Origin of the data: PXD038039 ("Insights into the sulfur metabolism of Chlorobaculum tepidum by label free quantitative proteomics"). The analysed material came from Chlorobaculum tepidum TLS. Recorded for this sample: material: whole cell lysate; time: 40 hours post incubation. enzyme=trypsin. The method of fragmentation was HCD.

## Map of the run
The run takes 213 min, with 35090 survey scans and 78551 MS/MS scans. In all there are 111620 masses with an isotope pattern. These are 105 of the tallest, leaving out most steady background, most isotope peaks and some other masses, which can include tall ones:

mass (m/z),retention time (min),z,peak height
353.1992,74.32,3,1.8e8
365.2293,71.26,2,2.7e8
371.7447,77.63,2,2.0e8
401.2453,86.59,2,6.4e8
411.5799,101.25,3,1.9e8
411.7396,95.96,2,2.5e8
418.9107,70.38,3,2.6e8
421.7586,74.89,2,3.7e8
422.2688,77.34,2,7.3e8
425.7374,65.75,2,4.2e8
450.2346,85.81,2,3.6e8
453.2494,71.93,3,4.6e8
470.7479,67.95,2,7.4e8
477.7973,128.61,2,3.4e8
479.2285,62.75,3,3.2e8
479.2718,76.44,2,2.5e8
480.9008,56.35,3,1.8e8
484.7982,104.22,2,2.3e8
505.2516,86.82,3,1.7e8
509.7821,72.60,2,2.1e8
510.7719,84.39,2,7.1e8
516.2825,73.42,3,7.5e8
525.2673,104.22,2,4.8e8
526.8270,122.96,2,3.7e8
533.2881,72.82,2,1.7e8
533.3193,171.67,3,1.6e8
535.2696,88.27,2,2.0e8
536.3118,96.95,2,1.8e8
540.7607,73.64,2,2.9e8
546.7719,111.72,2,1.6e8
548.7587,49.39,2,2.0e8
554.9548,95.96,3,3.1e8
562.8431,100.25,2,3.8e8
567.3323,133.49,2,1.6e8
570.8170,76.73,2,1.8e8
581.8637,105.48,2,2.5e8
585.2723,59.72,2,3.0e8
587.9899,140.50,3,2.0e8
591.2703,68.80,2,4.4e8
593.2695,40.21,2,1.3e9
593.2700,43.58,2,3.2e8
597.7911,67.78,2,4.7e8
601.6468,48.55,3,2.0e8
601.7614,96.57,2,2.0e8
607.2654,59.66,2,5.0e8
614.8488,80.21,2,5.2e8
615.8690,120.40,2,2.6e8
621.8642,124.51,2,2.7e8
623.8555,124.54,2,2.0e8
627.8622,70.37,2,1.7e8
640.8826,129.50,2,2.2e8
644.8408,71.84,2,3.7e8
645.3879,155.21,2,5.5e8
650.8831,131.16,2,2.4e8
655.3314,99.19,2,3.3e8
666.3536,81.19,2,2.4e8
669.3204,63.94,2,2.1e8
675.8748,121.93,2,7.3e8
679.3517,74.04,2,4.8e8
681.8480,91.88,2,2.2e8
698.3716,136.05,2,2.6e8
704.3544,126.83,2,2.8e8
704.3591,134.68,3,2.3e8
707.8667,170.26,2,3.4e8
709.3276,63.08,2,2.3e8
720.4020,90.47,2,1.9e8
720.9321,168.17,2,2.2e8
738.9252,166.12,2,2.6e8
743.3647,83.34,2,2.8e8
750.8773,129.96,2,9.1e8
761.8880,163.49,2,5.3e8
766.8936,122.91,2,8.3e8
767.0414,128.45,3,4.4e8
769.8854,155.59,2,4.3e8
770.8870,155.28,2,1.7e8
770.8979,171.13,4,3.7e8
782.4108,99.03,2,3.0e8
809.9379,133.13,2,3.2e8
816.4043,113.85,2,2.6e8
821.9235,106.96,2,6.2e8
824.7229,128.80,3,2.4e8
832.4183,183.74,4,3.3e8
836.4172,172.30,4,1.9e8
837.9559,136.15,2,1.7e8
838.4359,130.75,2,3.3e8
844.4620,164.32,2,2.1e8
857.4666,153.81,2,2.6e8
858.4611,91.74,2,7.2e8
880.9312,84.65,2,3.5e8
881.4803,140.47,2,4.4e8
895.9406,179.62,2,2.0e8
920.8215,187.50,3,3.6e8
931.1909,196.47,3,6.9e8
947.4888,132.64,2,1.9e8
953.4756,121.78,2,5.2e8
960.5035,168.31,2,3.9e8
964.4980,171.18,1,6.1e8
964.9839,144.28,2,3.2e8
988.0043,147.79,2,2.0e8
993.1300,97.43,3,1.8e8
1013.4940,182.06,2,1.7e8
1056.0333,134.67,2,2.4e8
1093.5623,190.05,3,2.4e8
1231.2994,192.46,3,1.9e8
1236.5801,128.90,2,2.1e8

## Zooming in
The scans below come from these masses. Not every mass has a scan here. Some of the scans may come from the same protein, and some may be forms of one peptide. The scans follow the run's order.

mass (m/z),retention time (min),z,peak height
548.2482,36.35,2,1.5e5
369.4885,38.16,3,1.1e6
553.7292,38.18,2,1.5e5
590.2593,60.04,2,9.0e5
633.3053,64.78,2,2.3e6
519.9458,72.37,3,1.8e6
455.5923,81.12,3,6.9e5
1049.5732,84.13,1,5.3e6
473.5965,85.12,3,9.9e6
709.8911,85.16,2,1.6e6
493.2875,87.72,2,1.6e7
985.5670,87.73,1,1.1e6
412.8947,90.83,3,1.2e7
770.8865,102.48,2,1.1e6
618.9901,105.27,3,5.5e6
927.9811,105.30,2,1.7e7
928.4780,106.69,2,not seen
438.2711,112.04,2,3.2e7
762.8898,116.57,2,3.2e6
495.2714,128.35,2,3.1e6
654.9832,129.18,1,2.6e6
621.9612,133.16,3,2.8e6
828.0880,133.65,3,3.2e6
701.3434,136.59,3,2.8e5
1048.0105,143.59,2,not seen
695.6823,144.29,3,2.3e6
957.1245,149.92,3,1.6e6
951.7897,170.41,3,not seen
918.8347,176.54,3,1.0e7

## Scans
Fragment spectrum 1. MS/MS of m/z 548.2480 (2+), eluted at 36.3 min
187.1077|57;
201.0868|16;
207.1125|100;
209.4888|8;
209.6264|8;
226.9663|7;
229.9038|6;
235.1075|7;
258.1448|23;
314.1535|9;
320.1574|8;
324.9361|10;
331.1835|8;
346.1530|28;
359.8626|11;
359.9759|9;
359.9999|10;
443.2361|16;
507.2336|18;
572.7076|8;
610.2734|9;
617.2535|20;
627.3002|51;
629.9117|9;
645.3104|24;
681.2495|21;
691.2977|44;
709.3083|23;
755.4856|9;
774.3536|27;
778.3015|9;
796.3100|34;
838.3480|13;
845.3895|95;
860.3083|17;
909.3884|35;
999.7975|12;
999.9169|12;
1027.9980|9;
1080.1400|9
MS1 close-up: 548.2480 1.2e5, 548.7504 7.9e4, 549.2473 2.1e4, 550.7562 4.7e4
Likeliest peptide: SVAEW[Oxidation]NAM[Oxidation]R (probable, 90%)
Source protein: Pentapeptide repeat family protein (CT2067, Q8KAT8)
Interpreted peaks: 507.2336 (y4), 709.3083 (y5), 838.3480 (y6), 909.3884 (y7), 187.1077 (b2), 258.1448 (b3), 443.2361 (y4-CH4SO), 645.3104 (y5-CH4SO), 774.3536 (y6-CH4SO), 845.3895 (y7-CH4SO)

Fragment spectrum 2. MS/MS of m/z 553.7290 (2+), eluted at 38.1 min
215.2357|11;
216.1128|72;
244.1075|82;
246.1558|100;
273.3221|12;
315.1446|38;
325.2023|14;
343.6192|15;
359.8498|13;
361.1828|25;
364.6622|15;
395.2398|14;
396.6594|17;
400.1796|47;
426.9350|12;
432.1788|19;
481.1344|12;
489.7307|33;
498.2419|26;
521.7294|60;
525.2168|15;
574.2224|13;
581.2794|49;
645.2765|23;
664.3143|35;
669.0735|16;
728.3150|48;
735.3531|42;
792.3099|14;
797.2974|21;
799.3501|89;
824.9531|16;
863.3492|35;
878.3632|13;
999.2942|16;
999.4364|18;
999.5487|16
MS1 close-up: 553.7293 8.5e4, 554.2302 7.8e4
Likeliest peptide: GWAM[Oxidation]M[Oxidation]HDAR (secure, 99%)
Source protein: Pentapeptide repeat family protein (CT2067, Q8KAT8)
Interpreted peaks: 246.1558 (y2), 361.1828 (y3), 498.2419 (y4), 645.2765 (y5), 792.3099 (y6), 396.6594 (y6 2+), 863.3492 (y7), 432.1788 (y7 2+), 525.2168 (y8 2+), 244.1075 (b2), 315.1446 (b3), 581.2794 (y5-CH4SO), 728.3150 (y6-CH4SO), 364.6622 (y6-CH4SO 2+), 799.3501 (y7-CH4SO), 400.1796 (y7-CH4SO 2+), 797.2974 (b7-CH4SO), 216.1128 (a2), 521.7294 (p-CH4SO 2+)

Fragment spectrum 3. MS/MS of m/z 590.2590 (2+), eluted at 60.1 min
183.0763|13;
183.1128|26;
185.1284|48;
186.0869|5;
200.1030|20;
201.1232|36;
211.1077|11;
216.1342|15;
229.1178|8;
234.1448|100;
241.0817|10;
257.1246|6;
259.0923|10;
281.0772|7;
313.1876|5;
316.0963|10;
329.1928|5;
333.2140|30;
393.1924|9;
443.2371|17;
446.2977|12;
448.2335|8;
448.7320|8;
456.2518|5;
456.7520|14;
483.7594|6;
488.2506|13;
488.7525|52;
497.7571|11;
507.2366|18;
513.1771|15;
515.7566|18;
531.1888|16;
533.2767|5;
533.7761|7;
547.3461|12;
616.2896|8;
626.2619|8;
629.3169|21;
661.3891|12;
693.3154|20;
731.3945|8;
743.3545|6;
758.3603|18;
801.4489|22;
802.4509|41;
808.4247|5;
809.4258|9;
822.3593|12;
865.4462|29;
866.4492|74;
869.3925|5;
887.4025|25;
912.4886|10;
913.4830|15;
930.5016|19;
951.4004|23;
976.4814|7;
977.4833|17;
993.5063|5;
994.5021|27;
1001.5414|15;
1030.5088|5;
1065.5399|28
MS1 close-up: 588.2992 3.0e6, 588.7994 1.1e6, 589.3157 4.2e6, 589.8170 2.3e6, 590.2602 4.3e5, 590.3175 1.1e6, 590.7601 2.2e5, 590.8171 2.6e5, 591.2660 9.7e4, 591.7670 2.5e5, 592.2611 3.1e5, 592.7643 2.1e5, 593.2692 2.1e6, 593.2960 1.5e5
Likeliest peptide: EVEEWNAM[Oxidation]R (probable, 90%)
Source protein: Pentapeptide repeat family protein (CT2067, Q8KAT8)
Interpreted peaks: 393.1924 (y3), 507.2366 (y4), 693.3154 (y5), 822.3593 (y6), 951.4004 (y7), 229.1178 (b2), 329.1928 (y3-CH4SO), 443.2371 (y4-CH4SO), 629.3169 (y5-CH4SO), 758.3603 (y6-CH4SO), 887.4025 (y7-CH4SO), 211.1077 (b2-H2O), 201.1232 (a2)
Likely co-fragmented peptide: IAQGM[Oxidation]NTLVSK [z=2] - 185.1284 (b2), 234.1448 (y2), 313.1876 (b3), 333.2140 (y3), 446.2977 (y4), 547.3461 (y5), 661.3891 (y6), 808.4247 (y7), 865.4462 (y8), 993.5063 (y9)

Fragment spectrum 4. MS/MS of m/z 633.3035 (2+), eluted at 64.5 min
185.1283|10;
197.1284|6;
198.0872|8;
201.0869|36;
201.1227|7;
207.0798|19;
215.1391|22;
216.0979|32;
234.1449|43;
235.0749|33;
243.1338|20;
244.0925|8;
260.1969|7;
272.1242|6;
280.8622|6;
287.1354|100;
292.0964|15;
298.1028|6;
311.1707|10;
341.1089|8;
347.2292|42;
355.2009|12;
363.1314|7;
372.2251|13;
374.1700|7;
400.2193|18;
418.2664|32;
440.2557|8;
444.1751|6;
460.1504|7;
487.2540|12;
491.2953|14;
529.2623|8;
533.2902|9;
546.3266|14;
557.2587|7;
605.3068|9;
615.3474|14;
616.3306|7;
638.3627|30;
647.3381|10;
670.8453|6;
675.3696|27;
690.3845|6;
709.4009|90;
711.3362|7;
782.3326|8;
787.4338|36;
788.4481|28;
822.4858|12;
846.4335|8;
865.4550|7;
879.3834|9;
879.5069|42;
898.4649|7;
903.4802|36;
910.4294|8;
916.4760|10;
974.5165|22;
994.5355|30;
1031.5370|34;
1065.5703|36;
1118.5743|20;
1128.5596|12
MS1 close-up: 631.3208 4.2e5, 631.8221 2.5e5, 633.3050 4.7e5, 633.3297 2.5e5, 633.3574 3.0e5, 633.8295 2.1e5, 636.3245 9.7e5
Likeliest peptide: M[Oxidation]SGADLEQASLK (secure, 99%)
Source protein: Pentapeptide repeat family protein (CT2067, Q8KAT8)
Interpreted peaks: 260.1969 (y2), 347.2292 (y3), 418.2664 (y4), 546.3266 (y5), 675.3696 (y6), 788.4481 (y7), 903.4802 (y8), 974.5165 (y9), 1031.5370 (y10), 1118.5743 (y11), 235.0749 (b2), 292.0964 (b3), 363.1314 (b4), 460.1504 (b5-H2O), 207.0798 (a2), 198.0872 (int(SGA-H2O)), 216.0979 (int(SGA)), 244.0925 (int(GAD)), 287.1354 (int(QAS)), 400.2193 (int(QASL))

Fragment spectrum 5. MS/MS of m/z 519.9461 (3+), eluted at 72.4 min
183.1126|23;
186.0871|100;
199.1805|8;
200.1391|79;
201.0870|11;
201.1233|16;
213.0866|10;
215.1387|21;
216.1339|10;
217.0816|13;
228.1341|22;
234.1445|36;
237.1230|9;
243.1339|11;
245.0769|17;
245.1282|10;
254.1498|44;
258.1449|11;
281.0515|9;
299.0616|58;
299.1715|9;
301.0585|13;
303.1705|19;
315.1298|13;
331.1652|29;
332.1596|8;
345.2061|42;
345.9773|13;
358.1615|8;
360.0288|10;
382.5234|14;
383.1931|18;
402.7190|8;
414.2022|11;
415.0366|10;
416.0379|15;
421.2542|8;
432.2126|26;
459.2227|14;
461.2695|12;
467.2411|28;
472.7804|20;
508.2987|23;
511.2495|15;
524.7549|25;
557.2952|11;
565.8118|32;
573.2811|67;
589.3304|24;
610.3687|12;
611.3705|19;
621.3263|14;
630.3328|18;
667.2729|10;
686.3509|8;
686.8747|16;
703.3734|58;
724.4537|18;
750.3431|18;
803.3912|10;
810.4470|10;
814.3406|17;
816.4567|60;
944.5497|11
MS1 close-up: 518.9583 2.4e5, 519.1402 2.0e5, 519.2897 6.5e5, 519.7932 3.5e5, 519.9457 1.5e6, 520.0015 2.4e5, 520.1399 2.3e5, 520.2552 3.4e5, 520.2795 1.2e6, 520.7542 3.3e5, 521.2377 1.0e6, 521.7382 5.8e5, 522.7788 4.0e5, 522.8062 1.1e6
Likeliest peptide: ANLEDAKLNGANLSK (secure, 99%)
Source protein: Pentapeptide repeat family protein (CT2067, Q8KAT8)
Interpreted peaks: 234.1445 (y2), 461.2695 (y4), 589.3304 (y6), 703.3734 (y7), 816.4567 (y8), 944.5497 (y9), 472.7804 (y9 2+), 508.2987 (y10 2+), 565.8118 (y11 2+), 630.3328 (y12 2+), 686.8747 (y13 2+), 186.0871 (b2), 299.1715 (b3), 216.1339 (y2-H2O), 258.1449 (y5-NH3 2+), 686.3509 (y7-NH3), 557.2952 (y11-NH3 2+), 621.3263 (y12-H2O 2+), 358.1615 (int(LED))

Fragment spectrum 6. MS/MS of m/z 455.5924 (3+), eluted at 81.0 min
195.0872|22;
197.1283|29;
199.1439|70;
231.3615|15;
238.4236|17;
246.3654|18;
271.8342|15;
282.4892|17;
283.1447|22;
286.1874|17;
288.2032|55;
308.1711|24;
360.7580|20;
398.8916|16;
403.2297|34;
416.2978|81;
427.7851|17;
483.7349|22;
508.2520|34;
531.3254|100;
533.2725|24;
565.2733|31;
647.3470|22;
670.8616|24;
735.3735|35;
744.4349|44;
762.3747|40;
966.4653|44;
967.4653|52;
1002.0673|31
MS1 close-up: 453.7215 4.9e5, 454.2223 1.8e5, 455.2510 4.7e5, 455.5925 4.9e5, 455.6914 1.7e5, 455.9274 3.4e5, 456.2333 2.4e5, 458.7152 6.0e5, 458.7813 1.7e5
Likeliest peptide: LGHAELGGVDLRK (secure, 99%)
Source protein: Pentapeptide repeat family protein (CT2067, Q8KAT8)
Interpreted peaks: 416.2978 (y3), 531.3254 (y4), 744.4349 (y7), 398.8916 (y11 3+), 308.1711 (b3), 508.2520 (b5), 735.3735 (b8), 286.1874 (y2-NH3)

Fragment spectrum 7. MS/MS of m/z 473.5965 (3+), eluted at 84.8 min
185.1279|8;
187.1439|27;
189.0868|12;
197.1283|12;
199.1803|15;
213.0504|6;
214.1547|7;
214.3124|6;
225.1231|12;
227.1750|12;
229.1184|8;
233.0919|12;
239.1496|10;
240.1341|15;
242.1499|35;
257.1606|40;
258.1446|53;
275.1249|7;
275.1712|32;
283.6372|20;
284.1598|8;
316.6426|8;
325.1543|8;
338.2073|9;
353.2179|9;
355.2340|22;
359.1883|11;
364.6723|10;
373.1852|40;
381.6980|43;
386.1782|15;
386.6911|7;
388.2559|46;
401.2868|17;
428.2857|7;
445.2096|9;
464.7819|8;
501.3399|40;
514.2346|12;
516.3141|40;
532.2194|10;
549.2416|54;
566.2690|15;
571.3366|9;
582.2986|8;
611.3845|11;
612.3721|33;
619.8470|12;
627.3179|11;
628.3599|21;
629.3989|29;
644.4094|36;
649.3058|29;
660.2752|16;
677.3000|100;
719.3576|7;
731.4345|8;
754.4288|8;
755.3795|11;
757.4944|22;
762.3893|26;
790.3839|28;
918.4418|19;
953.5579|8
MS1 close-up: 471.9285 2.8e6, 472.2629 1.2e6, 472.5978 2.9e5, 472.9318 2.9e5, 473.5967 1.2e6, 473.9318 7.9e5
Likeliest peptide: YNRDQLQLLQK (secure, 99%)
Source protein: Pentapeptide repeat family protein (CT2067, Q8KAT8)
Interpreted peaks: 275.1712 (y2), 388.2559 (y3), 501.3399 (y4), 629.3989 (y5), 571.3366 (y9 2+), 628.3599 (y10 2+), 549.2416 (b4), 275.1249 (b4 2+), 677.3000 (b5), 790.3839 (b6), 918.4418 (b7), 257.1606 (y2-H2O), 258.1446 (y2-NH3), 612.3721 (y5-NH3), 619.8470 (y10-NH3 2+), 532.2194 (b4-NH3), 660.2752 (b5-NH3), 386.6911 (b6-H2O 2+), 649.3058 (a5), 762.3893 (a6), 199.1803 (int(LL-CO)), 214.1547 (int(QL-CO)), 227.1750 (int(LL)), 242.1499 (int(QL)), 355.2340 (int(LQL)), 386.1782 (int(NRD)), 514.2346 (int(NRDQ))

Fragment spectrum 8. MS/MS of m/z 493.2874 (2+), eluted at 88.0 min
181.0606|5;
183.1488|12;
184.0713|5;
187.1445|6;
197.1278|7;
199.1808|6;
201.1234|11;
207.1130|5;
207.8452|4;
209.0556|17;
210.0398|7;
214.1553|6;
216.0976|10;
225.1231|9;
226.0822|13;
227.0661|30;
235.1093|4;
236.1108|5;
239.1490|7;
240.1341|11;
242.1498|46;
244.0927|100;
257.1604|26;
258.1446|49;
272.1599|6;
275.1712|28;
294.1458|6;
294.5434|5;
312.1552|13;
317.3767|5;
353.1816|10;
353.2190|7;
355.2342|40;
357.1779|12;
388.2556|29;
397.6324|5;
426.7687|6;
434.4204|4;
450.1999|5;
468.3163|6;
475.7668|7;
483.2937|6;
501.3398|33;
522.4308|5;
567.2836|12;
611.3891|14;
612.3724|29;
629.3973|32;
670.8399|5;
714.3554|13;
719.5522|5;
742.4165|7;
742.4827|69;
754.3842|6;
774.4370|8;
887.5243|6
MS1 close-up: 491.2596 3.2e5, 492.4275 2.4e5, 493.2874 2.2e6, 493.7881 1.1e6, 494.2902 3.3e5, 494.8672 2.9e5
Relative to scan 7, this peptide measures about 433.21 Da lighter. Shared peaks include that scan's y2, y3, y4 and y5. Shifted by that mass: that scan's b5 to 244.0927 (b2 here), b6 to 357.1779 (b3 here).
Likeliest peptide: DQLQLLQK (secure, 99%)
Source protein: Pentapeptide repeat family protein (CT2067, Q8KAT8)
Interpreted peaks: 275.1712 (y2), 388.2556 (y3), 501.3398 (y4), 629.3973 (y5), 742.4827 (y6), 244.0927 (b2), 357.1779 (b3), 257.1604 (y2-H2O), 258.1446 (y2-NH3), 612.3724 (y5-NH3), 226.0822 (b2-H2O), 227.0661 (b2-NH3), 216.0976 (a2), 214.1553 (int(QL-CO)), 242.1498 (int(QL)), 355.2342 (int(LQL)), 468.3163 (int(LQLL)), 483.2937 (int(QLQL))

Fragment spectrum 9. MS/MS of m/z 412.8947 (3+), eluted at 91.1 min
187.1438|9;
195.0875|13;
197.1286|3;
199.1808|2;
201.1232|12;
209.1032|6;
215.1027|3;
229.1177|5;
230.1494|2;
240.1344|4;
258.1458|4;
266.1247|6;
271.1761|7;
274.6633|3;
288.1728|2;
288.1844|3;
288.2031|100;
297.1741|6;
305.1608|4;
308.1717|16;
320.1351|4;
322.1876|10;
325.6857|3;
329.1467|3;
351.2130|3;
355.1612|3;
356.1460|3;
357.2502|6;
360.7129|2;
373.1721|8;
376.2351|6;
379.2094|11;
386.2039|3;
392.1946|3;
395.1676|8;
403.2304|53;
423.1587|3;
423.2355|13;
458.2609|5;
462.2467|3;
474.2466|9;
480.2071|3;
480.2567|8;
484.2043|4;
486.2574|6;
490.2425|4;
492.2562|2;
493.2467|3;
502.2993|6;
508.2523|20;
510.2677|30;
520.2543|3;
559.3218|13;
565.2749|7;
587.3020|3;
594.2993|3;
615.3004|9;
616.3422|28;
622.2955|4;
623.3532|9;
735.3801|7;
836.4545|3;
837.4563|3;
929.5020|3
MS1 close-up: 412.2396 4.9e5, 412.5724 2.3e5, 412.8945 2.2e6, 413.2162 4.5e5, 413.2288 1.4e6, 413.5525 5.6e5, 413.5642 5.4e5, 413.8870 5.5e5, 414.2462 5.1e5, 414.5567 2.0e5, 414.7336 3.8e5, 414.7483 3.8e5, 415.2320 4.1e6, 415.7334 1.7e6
Relative to scan 6, this peptide measures about 128.09 Da lighter. Shared peaks include scan 6's b3, b5 and b8. Moved by the same mass: scan 6's y3 to 288.2031 (y2 here), y4 to 403.2304 (y3 here), y7 to 616.3422 (y6 here).
Likeliest peptide: LGHAELGGVDLR (secure, 99%)
Source protein: Pentapeptide repeat family protein (CT2067, Q8KAT8)
Interpreted peaks: 288.2031 (y2), 403.2304 (y3), 502.2993 (y4), 559.3218 (y5), 616.3422 (y6), 929.5020 (y9), 308.1717 (b3), 379.2094 (b4), 508.2523 (b5), 735.3801 (b8), 271.1761 (y2-NH3), 386.2039 (y3-NH3), 490.2425 (b5-H2O), 351.2130 (a4), 480.2567 (a5), 195.0875 (int(GH)), 201.1232 (int(DL-CO)), 209.1032 (int(HA)), 215.1027 (int(VD)), 229.1177 (int(DL)), 266.1247 (int(GHA)), 329.1467 (int(GGVD)), 395.1676 (int(GHAE))

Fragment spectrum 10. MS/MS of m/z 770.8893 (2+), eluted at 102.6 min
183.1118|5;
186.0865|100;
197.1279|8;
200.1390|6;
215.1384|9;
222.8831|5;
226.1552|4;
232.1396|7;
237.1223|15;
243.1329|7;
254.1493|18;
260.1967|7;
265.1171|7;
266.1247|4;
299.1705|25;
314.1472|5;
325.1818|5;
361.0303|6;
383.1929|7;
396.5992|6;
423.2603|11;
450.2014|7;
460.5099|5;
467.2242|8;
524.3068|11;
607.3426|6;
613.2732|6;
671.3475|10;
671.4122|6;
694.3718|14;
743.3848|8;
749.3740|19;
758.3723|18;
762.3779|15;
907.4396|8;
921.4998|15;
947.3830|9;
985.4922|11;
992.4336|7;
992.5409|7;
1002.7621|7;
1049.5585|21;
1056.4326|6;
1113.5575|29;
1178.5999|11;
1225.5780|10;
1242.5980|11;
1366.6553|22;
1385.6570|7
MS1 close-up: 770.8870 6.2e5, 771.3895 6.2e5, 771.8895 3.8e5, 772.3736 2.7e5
Likeliest peptide: ANLEGANLSM[Oxidation]TYLK (secure, 99%)
Source protein: Pentapeptide repeat family protein (CT2067, Q8KAT8)
Interpreted peaks: 260.1967 (y2), 423.2603 (y3), 524.3068 (y4), 671.3475 (y5), 758.3723 (y6), 985.4922 (y8), 1113.5575 (y10), 1242.5980 (y11), 186.0865 (b2), 299.1705 (b3), 607.3426 (y5-CH4SO), 694.3718 (y6-CH4SO), 921.4998 (y8-CH4SO), 992.5409 (y9-CH4SO), 1049.5585 (y10-CH4SO), 1178.5999 (y11-CH4SO), 1225.5780 (y11-NH3), 467.2242 (b5-H2O), 762.3779 (p-NH3 2+), 215.1384 (int(LE-CO)), 237.1223 (int(TY-CO)), 243.1329 (int(LE)), 265.1171 (int(TY))

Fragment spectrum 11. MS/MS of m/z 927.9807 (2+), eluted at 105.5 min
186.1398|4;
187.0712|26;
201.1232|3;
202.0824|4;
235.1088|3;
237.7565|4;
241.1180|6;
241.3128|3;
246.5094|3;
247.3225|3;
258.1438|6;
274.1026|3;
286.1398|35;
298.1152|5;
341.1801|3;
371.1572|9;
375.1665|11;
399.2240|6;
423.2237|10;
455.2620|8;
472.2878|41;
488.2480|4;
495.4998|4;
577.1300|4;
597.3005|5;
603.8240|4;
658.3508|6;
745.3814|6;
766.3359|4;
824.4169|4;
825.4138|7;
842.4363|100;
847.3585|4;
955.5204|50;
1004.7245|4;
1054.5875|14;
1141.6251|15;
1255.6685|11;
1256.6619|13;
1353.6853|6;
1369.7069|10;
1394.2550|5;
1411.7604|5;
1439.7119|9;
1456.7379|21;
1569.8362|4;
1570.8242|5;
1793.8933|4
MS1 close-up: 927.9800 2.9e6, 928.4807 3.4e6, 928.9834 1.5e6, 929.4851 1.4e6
Likeliest peptide: DAVLSNNSVLPSGEPVTR (secure, 99%)
Source protein: Pentapeptide repeat family protein (CT2067, Q8KAT8)
Interpreted peaks: 472.2878 (y4), 658.3508 (y6), 745.3814 (y7), 842.4363 (y8), 955.5204 (y9), 1054.5875 (y10), 1141.6251 (y11), 1255.6685 (y12), 1369.7069 (y13), 1456.7379 (y14), 1569.8362 (y15), 187.0712 (b2), 286.1398 (b3), 399.2240 (b4), 455.2620 (y4-NH3), 825.4138 (y8-NH3), 1439.7119 (y14-NH3), 258.1438 (a3), 201.1232 (int(LS)), 202.0824 (int(SN)), 274.1026 (int(SGE)), 371.1572 (int(PSGE)), 1256.6619 (y12 isotope)

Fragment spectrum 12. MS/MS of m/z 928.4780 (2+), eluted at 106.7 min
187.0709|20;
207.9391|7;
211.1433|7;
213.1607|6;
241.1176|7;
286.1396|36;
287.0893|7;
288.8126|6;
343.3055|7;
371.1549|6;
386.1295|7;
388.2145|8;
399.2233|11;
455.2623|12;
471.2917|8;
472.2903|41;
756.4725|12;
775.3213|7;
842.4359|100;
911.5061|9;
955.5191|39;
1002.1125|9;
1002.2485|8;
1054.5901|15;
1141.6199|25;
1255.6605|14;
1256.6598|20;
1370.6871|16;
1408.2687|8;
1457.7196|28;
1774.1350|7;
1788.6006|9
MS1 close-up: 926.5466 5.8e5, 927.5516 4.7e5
Compared with scan 11, the neutral mass is about 0.99 Da heavier. Recurring here: scan 11's b3, b4, y4, y8, y9, y10, y11 and y12. Moved by the same mass: scan 11's y13 to 1370.6871, y14 to 1457.7196.
Likeliest peptide: DAVLSN[Deamidated]NSVLPSGEPVTR (favoured, 70%) or DAVLSNN[Deamidated]SVLPSGEPVTR (outside chance, 20%)
Source protein: Pentapeptide repeat family protein (CT2067, Q8KAT8)
Interpreted peaks under the best match: 472.2903 (y4), 842.4359 (y8), 955.5191 (y9), 1054.5901 (y10), 1141.6199 (y11), 1255.6605 (y12), 1370.6871 (y13), 1457.7196 (y14), 187.0709 (b2), 286.1396 (b3), 399.2233 (b4), 455.2623 (y4-NH3), 211.1433 (int(LP)), 213.1607 (int(VL)), 371.1549 (int(PSGE)), 1256.6598 (y12 isotope)

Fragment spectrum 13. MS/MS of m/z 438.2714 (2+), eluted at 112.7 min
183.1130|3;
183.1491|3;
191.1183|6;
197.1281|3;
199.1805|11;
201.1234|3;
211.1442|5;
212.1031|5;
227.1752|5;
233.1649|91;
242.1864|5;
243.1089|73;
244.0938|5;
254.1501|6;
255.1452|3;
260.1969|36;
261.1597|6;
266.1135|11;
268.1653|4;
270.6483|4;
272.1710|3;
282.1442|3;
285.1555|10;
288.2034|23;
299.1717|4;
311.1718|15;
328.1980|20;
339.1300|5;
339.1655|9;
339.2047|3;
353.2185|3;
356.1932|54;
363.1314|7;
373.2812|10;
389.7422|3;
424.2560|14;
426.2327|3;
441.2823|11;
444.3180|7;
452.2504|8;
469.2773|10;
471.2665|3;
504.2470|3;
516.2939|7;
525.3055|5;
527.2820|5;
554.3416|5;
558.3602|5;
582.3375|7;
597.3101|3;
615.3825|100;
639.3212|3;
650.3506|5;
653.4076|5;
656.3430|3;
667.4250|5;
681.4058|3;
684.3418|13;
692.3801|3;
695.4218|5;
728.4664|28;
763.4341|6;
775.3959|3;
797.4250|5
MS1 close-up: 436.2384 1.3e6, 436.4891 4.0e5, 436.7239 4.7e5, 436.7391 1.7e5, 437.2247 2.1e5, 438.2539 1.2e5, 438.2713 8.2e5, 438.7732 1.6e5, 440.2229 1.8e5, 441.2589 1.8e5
Likeliest peptide: FLGNAILK (secure, 99%)
Source protein: Pentapeptide repeat family protein (CT2067, Q8KAT8)
Interpreted peaks: 260.1969 (y2), 373.2812 (y3), 444.3180 (y4), 558.3602 (y5), 615.3825 (y6), 728.4664 (y7), 261.1597 (b2), 242.1864 (y2-H2O), 233.1649 (a2), 243.1089 (int(GNA)), 285.1555 (int(LGN)), 299.1717 (int(NAI)), 356.1932 (int(LGNA))

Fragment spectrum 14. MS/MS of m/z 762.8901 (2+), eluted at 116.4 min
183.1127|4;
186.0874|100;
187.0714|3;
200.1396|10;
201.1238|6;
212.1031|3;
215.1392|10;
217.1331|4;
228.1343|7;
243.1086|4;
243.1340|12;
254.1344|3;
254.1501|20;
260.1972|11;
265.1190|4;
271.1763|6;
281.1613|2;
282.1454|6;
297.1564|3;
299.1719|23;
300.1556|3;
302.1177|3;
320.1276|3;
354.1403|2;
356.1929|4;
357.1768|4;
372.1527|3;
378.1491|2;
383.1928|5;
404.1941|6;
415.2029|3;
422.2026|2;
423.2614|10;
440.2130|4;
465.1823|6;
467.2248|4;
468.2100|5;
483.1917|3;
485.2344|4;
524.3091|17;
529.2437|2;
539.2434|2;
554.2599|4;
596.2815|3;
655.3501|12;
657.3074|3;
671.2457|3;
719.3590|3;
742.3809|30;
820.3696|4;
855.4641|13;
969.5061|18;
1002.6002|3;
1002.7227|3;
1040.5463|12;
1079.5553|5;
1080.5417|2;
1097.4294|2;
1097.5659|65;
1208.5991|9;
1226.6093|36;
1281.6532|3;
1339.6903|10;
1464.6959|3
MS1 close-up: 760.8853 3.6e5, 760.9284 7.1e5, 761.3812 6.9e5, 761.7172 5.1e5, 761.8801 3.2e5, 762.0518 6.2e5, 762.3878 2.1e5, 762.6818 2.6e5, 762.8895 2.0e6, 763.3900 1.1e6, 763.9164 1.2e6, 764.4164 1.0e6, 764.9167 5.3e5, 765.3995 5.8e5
Relative to scan 10, the neutral mass is about 16.00 Da lighter. The peaks in common include scan 10's b2, b3, y2, y3 and y4. Shifted by that mass: that scan's y5 to 655.3501, y6 to 742.3809, y8 to 969.5061, y10 to 1097.5659, y11 to 1226.6093.
Likeliest peptide: ANLEGANLSMTYLK (secure, 99%)
Source protein: Pentapeptide repeat family protein (CT2067, Q8KAT8)
Interpreted peaks: 260.1972 (y2), 423.2614 (y3), 524.3091 (y4), 655.3501 (y5), 742.3809 (y6), 855.4641 (y7), 969.5061 (y8), 1040.5463 (y9), 1097.5659 (y10), 1226.6093 (y11), 1339.6903 (y12), 186.0874 (b2), 299.1719 (b3), 485.2344 (b5), 1079.5553 (y10-H2O), 1080.5417 (y10-NH3), 1208.5991 (y11-H2O), 281.1613 (b3-H2O), 282.1454 (b3-NH3), 467.2248 (b5-H2O), 468.2100 (b5-NH3), 539.2434 (b6-NH3), 271.1763 (a3), 183.1127 (int(LS-H2O)), 187.0714 (int(EG)), 200.1396 (int(NL-CO)), 201.1238 (int(LS)), 215.1392 (int(LE-CO)), 228.1343 (int(NL)), 243.1086 (int(GAN)), 243.1340 (int(LE)), 265.1190 (int(TY)), 300.1556 (int(LEG)), 302.1177 (int(SMT-H2O)), 320.1276 (int(SMT)), 356.1929 (int(GANL)), 357.1768 (int(NLE)), 372.1527 (int(EGAN)), 483.1917 (int(SMTY))

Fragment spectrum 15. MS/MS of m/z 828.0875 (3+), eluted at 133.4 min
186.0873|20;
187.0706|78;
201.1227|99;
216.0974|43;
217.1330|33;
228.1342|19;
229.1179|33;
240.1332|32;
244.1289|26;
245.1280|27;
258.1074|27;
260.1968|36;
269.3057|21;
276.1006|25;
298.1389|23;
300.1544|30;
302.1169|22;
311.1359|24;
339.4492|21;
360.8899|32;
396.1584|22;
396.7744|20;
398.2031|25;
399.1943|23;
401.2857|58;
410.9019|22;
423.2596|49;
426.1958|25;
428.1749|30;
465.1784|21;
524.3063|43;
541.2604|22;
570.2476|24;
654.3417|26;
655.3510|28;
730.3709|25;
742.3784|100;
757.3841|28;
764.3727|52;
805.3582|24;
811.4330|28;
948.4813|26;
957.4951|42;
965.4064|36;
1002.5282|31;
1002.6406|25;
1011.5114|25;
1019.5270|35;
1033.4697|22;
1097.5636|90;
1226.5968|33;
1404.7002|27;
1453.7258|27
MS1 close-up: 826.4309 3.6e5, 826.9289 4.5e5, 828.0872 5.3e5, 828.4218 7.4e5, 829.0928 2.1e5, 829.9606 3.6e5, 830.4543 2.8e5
Compared with scan 14, this peptide measures about 957.48 Da heavier. Recurring here: scan 14's y2, y3, y4, y5, y6, y10 and y11.
Likeliest peptide: ADLSGASLDKANLEGANLSMTYLK (probable, 90%)
Source protein: Pentapeptide repeat family protein (CT2067, Q8KAT8)
Interpreted peaks: 260.1968 (y2), 423.2596 (y3), 524.3063 (y4), 655.3510 (y5), 742.3784 (y6), 1097.5636 (y10), 1226.5968 (y11), 1453.7258 (y13), 187.0706 (b2), 300.1544 (b3), 426.1958 (b5-H2O), 1011.5114 (b11-H2O), 216.0974 (int(SGA)), 258.1074 (int(EGA)), 396.1584 (int(MTY))

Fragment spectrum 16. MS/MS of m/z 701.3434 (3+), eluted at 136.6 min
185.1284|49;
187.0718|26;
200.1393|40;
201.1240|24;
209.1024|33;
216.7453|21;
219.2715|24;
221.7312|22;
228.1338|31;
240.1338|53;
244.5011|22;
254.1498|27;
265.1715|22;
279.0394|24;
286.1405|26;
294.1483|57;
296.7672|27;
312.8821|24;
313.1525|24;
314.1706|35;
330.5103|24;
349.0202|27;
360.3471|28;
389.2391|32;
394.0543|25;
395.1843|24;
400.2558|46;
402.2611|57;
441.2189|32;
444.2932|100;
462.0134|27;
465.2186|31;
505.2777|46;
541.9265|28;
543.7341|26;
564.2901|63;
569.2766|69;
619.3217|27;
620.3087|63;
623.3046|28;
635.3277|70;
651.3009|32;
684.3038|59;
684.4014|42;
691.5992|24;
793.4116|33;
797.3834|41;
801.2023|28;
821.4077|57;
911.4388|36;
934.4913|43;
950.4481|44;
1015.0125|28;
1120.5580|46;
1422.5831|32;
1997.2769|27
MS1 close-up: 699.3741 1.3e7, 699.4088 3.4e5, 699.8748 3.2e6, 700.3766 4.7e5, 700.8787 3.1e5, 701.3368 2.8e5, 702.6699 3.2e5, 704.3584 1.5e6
Likeliest peptide: AVNAAHAWLADANLN[Deamidated]GAFM[Oxidation]K (secure, 99%)
Source protein: Pentapeptide repeat family protein (CT2067, Q8KAT8)
Interpreted peaks: 294.1483 (y2), 441.2189 (y3), 569.2766 (y5), 684.3038 (y6), 797.3834 (y7), 911.4388 (y8), 564.2901 (b6), 635.3277 (b7), 821.4077 (b8), 934.4913 (b9), 1120.5580 (b11), 505.2777 (y5-CH4SO), 620.3087 (y6-CH4SO), 793.4116 (a8), 286.1405 (int(LN[Deamidated]G)), 395.1843 (int(HAW))

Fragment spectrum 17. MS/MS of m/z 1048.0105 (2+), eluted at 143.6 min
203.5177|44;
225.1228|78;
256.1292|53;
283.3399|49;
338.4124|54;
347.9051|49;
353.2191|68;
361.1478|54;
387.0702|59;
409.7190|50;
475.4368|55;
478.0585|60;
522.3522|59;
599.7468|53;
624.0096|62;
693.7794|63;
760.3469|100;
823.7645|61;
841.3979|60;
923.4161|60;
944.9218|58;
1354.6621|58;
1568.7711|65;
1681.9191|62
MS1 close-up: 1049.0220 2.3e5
Likeliest peptide: none found

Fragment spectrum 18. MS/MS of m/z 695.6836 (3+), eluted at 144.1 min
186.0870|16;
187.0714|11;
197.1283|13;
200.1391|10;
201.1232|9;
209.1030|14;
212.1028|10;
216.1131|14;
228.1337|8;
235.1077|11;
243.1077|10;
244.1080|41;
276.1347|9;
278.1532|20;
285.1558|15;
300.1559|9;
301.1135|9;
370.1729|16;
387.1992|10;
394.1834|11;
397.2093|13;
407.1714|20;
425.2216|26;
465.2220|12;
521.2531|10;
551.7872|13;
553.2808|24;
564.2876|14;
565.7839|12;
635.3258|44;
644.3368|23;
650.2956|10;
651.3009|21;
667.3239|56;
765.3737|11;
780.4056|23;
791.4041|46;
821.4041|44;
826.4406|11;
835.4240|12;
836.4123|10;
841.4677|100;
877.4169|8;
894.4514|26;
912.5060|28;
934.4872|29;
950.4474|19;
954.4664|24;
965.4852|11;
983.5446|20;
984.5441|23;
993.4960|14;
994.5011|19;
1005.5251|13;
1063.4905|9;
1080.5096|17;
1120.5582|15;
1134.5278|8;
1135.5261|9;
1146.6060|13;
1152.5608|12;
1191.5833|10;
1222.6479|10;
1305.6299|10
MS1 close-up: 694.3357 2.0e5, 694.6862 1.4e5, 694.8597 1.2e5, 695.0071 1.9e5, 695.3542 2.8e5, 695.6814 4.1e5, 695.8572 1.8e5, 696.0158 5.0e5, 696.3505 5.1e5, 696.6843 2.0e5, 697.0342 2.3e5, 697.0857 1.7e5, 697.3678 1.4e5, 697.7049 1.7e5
Against scan 16, this peptide measures about 16.98 Da lighter. Recurring here: scan 16's b6, b7, b8, b9 and b11. Moved by the same mass: that scan's y6 to 667.3239, y7 to 780.4056, y8 to 894.4514.
Likeliest peptide: AVNAAHAWLADANLNGAFMK (secure, 99%)
Source protein: Pentapeptide repeat family protein (CT2067, Q8KAT8)
Interpreted peaks: 278.1532 (y2), 425.2216 (y3), 553.2808 (y5), 667.3239 (y6), 780.4056 (y7), 894.4514 (y8), 965.4852 (y9), 1080.5096 (y10), 285.1558 (b3), 564.2876 (b6), 635.3258 (b7), 821.4041 (b8), 934.4872 (b9), 1005.5251 (b10), 1120.5582 (b11), 1191.5833 (b12), 1305.6299 (b13), 650.2956 (y6-NH3), 877.4169 (y8-NH3), 1063.4905 (y10-NH3), 1134.5278 (y11-NH3), 243.1077 (int(NGA)), 276.1347 (int(GAF)), 300.1559 (int(LAD)), 301.1135 (int(DAN)), 394.1834 (int(NAAH)), 407.1714 (int(GAFM)), 1135.5261 (y11-NH3 isotope)

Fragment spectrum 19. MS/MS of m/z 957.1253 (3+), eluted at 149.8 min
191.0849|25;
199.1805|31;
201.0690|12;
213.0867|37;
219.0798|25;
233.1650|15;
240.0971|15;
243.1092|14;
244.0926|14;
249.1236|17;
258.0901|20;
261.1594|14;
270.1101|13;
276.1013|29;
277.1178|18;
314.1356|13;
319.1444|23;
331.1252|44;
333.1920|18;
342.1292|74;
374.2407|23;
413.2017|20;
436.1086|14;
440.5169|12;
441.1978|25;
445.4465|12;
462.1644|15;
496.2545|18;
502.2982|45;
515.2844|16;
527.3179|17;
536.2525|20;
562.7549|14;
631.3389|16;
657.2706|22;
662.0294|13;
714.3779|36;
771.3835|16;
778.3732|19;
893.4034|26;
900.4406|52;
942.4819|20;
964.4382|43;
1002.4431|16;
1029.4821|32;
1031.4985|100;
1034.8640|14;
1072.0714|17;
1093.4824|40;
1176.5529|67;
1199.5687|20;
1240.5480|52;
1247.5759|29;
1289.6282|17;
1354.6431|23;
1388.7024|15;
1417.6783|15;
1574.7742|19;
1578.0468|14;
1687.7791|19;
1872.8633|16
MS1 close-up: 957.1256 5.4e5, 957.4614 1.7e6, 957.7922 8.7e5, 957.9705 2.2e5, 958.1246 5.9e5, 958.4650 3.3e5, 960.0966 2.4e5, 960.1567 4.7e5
Likeliest peptide: MSGADLEQASLKDAVLFEADM[Oxidation]EGANLK (probable, 90%)
Source protein: Pentapeptide repeat family protein (CT2067, Q8KAT8)
Interpreted peaks: 374.2407 (y3), 502.2982 (y5), 631.3389 (y6), 778.3732 (y7), 893.4034 (y8), 964.4382 (y9), 1093.4824 (y10), 1240.5480 (y11), 219.0798 (b2), 276.1013 (b3), 462.1644 (b5), 1417.6783 (b14), 714.3779 (y7-CH4SO), 900.4406 (y9-CH4SO), 1029.4821 (y10-CH4SO), 1176.5529 (y11-CH4SO), 1289.6282 (y12-CH4SO), 1388.7024 (y13-CH4SO), 1574.7742 (y15-CH4SO), 201.0690 (b2-H2O), 258.0901 (b3-H2O), 191.0849 (a2), 243.1092 (int(GAN)), 244.0926 (int(GAD)), 331.1252 (int(SGAD))
Likely co-fragmented peptide: IIPDEVTDPYFQYWK [z=2] - 333.1920 (y2), 496.2545 (y3), 771.3835 (y5), 1031.4985 (y7), 1247.5759 (y9)

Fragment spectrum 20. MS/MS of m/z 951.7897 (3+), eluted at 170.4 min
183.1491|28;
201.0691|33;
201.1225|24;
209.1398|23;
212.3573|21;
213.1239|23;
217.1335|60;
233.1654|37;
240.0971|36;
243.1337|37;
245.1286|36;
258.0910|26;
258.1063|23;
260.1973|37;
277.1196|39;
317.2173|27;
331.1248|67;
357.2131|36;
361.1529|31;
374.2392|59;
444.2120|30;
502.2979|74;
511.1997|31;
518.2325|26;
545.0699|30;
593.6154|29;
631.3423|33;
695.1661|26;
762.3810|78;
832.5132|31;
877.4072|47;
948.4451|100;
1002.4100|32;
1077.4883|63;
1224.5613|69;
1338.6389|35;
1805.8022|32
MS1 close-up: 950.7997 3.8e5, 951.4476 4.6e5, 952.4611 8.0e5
Relative to scan 19, the neutral mass is about 16.01 Da lighter. The peaks in common include that scan's y3, y5 and y6. Shifted by that mass: scan 19's y7 to 762.3810, y8 to 877.4072, y9 to 948.4451, y10 to 1077.4883, y11 to 1224.5613.
Likeliest peptide: MSGADLEQASLKDAVLFEADMEGANLK (probable, 90%)
Source protein: Pentapeptide repeat family protein (CT2067, Q8KAT8)
Interpreted peaks: 260.1973 (y2), 374.2392 (y3), 502.2979 (y5), 631.3423 (y6), 762.3810 (y7), 877.4072 (y8), 948.4451 (y9), 1077.4883 (y10), 1224.5613 (y11), 357.2131 (y3-NH3), 201.0691 (b2-H2O), 258.0910 (b3-H2O), 201.1225 (int(SL)), 240.0971 (int(EQ-H2O)), 243.1337 (int(LE)), 258.1063 (int(EQ)), 277.1196 (int(FE)), 331.1248 (int(SGAD))

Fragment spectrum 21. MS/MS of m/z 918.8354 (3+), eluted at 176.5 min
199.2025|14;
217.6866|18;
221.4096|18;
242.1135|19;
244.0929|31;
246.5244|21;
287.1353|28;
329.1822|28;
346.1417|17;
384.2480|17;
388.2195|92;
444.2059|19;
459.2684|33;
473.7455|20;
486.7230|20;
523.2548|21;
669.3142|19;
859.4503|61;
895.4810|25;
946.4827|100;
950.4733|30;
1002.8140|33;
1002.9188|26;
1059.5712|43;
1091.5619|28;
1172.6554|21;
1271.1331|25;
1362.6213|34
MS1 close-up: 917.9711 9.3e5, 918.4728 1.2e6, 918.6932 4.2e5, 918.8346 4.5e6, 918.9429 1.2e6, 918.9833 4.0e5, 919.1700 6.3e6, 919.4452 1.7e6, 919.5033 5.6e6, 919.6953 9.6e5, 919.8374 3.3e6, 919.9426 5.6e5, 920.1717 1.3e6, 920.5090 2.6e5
Likeliest peptide: GADLTGATLIGVNLTNALISPATTTPSGK (uncertain, 60%)
Source protein: Pentapeptide repeat family protein (CT2067, Q8KAT8), if the peptide is right
Interpreted peaks: 388.2195 (y4), 859.4503 (y9), 946.4827 (y10), 473.7455 (y10 2+), 1059.5712 (y11), 1172.6554 (y12), 244.0929 (b3), 669.3142 (b8-H2O), 895.4810 (b10-H2O), 242.1135 (int(PSG)), 287.1353 (int(TNA)), 329.1822 (int(NLT))

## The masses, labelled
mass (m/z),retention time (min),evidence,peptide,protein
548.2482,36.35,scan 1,SVAEW[Oxidation]NAM[Oxidation]R,Pentapeptide repeat family protein (Q8KAT8)
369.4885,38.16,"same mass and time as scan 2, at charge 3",GWAM[Oxidation]M[Oxidation]HDAR,Pentapeptide repeat family protein (Q8KAT8)
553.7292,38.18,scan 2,GWAM[Oxidation]M[Oxidation]HDAR,Pentapeptide repeat family protein (Q8KAT8)
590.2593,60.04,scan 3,EVEEWNAM[Oxidation]R,Pentapeptide repeat family protein (Q8KAT8)
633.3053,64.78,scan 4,M[Oxidation]SGADLEQASLK,Pentapeptide repeat family protein (Q8KAT8)
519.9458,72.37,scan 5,ANLEDAKLNGANLSK,Pentapeptide repeat family protein (Q8KAT8)
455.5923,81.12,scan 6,LGHAELGGVDLRK,Pentapeptide repeat family protein (Q8KAT8)
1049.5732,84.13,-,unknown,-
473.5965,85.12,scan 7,YNRDQLQLLQK,Pentapeptide repeat family protein (Q8KAT8)
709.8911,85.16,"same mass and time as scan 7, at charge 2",YNRDQLQLLQK,Pentapeptide repeat family protein (Q8KAT8)
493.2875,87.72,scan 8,DQLQLLQK,Pentapeptide repeat family protein (Q8KAT8)
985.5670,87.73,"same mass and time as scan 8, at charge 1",DQLQLLQK,Pentapeptide repeat family protein (Q8KAT8)
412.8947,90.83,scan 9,LGHAELGGVDLR,Pentapeptide repeat family protein (Q8KAT8)
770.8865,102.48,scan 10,ANLEGANLSM[Oxidation]TYLK,Pentapeptide repeat family protein (Q8KAT8)
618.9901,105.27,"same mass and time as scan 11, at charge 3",DAVLSNNSVLPSGEPVTR,Pentapeptide repeat family protein (Q8KAT8)
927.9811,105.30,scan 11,DAVLSNNSVLPSGEPVTR,Pentapeptide repeat family protein (Q8KAT8)
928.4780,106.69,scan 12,DAVLSN[Deamidated]NSVLPSGEPVTR (site uncertain),Pentapeptide repeat family protein (Q8KAT8)
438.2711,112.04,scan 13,FLGNAILK,Pentapeptide repeat family protein (Q8KAT8)
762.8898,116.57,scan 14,ANLEGANLSMTYLK,Pentapeptide repeat family protein (Q8KAT8)
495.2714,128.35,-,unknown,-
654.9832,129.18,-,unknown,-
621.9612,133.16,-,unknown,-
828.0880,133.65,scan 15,ADLSGASLDKANLEGANLSMTYLK,Pentapeptide repeat family protein (Q8KAT8)
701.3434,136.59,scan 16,AVNAAHAWLADANLN[Deamidated]GAFM[Oxidation]K,Pentapeptide repeat family protein (Q8KAT8)
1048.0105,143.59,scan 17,unknown,-
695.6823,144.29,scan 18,AVNAAHAWLADANLNGAFMK,Pentapeptide repeat family protein (Q8KAT8)
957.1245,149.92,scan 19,MSGADLEQASLKDAVLFEADM[Oxidation]EGANLK,Pentapeptide repeat family protein (Q8KAT8)
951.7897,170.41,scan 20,MSGADLEQASLKDAVLFEADMEGANLK,Pentapeptide repeat family protein (Q8KAT8)
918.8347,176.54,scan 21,GADLTGATLIGVNLTNALISPATTTPSGK (uncertain),"Pentapeptide repeat family protein (Q8KAT8), if the peptide is right"

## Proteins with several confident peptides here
- Scans 1, 2, 3, 4, 5, 6, 7, 8, 9, 10, 11, 12, 13, 14, 15, 16, 18, 19 and 20: 15 peptides of Pentapeptide repeat family protein (CT2067, Q8KAT8). These scans cover residues 26-45, 58-72, 78-101, 107-126, 145-171, 180-214, 259-267 and 282-294 of its 439 residues. Scan 21 may belong here too.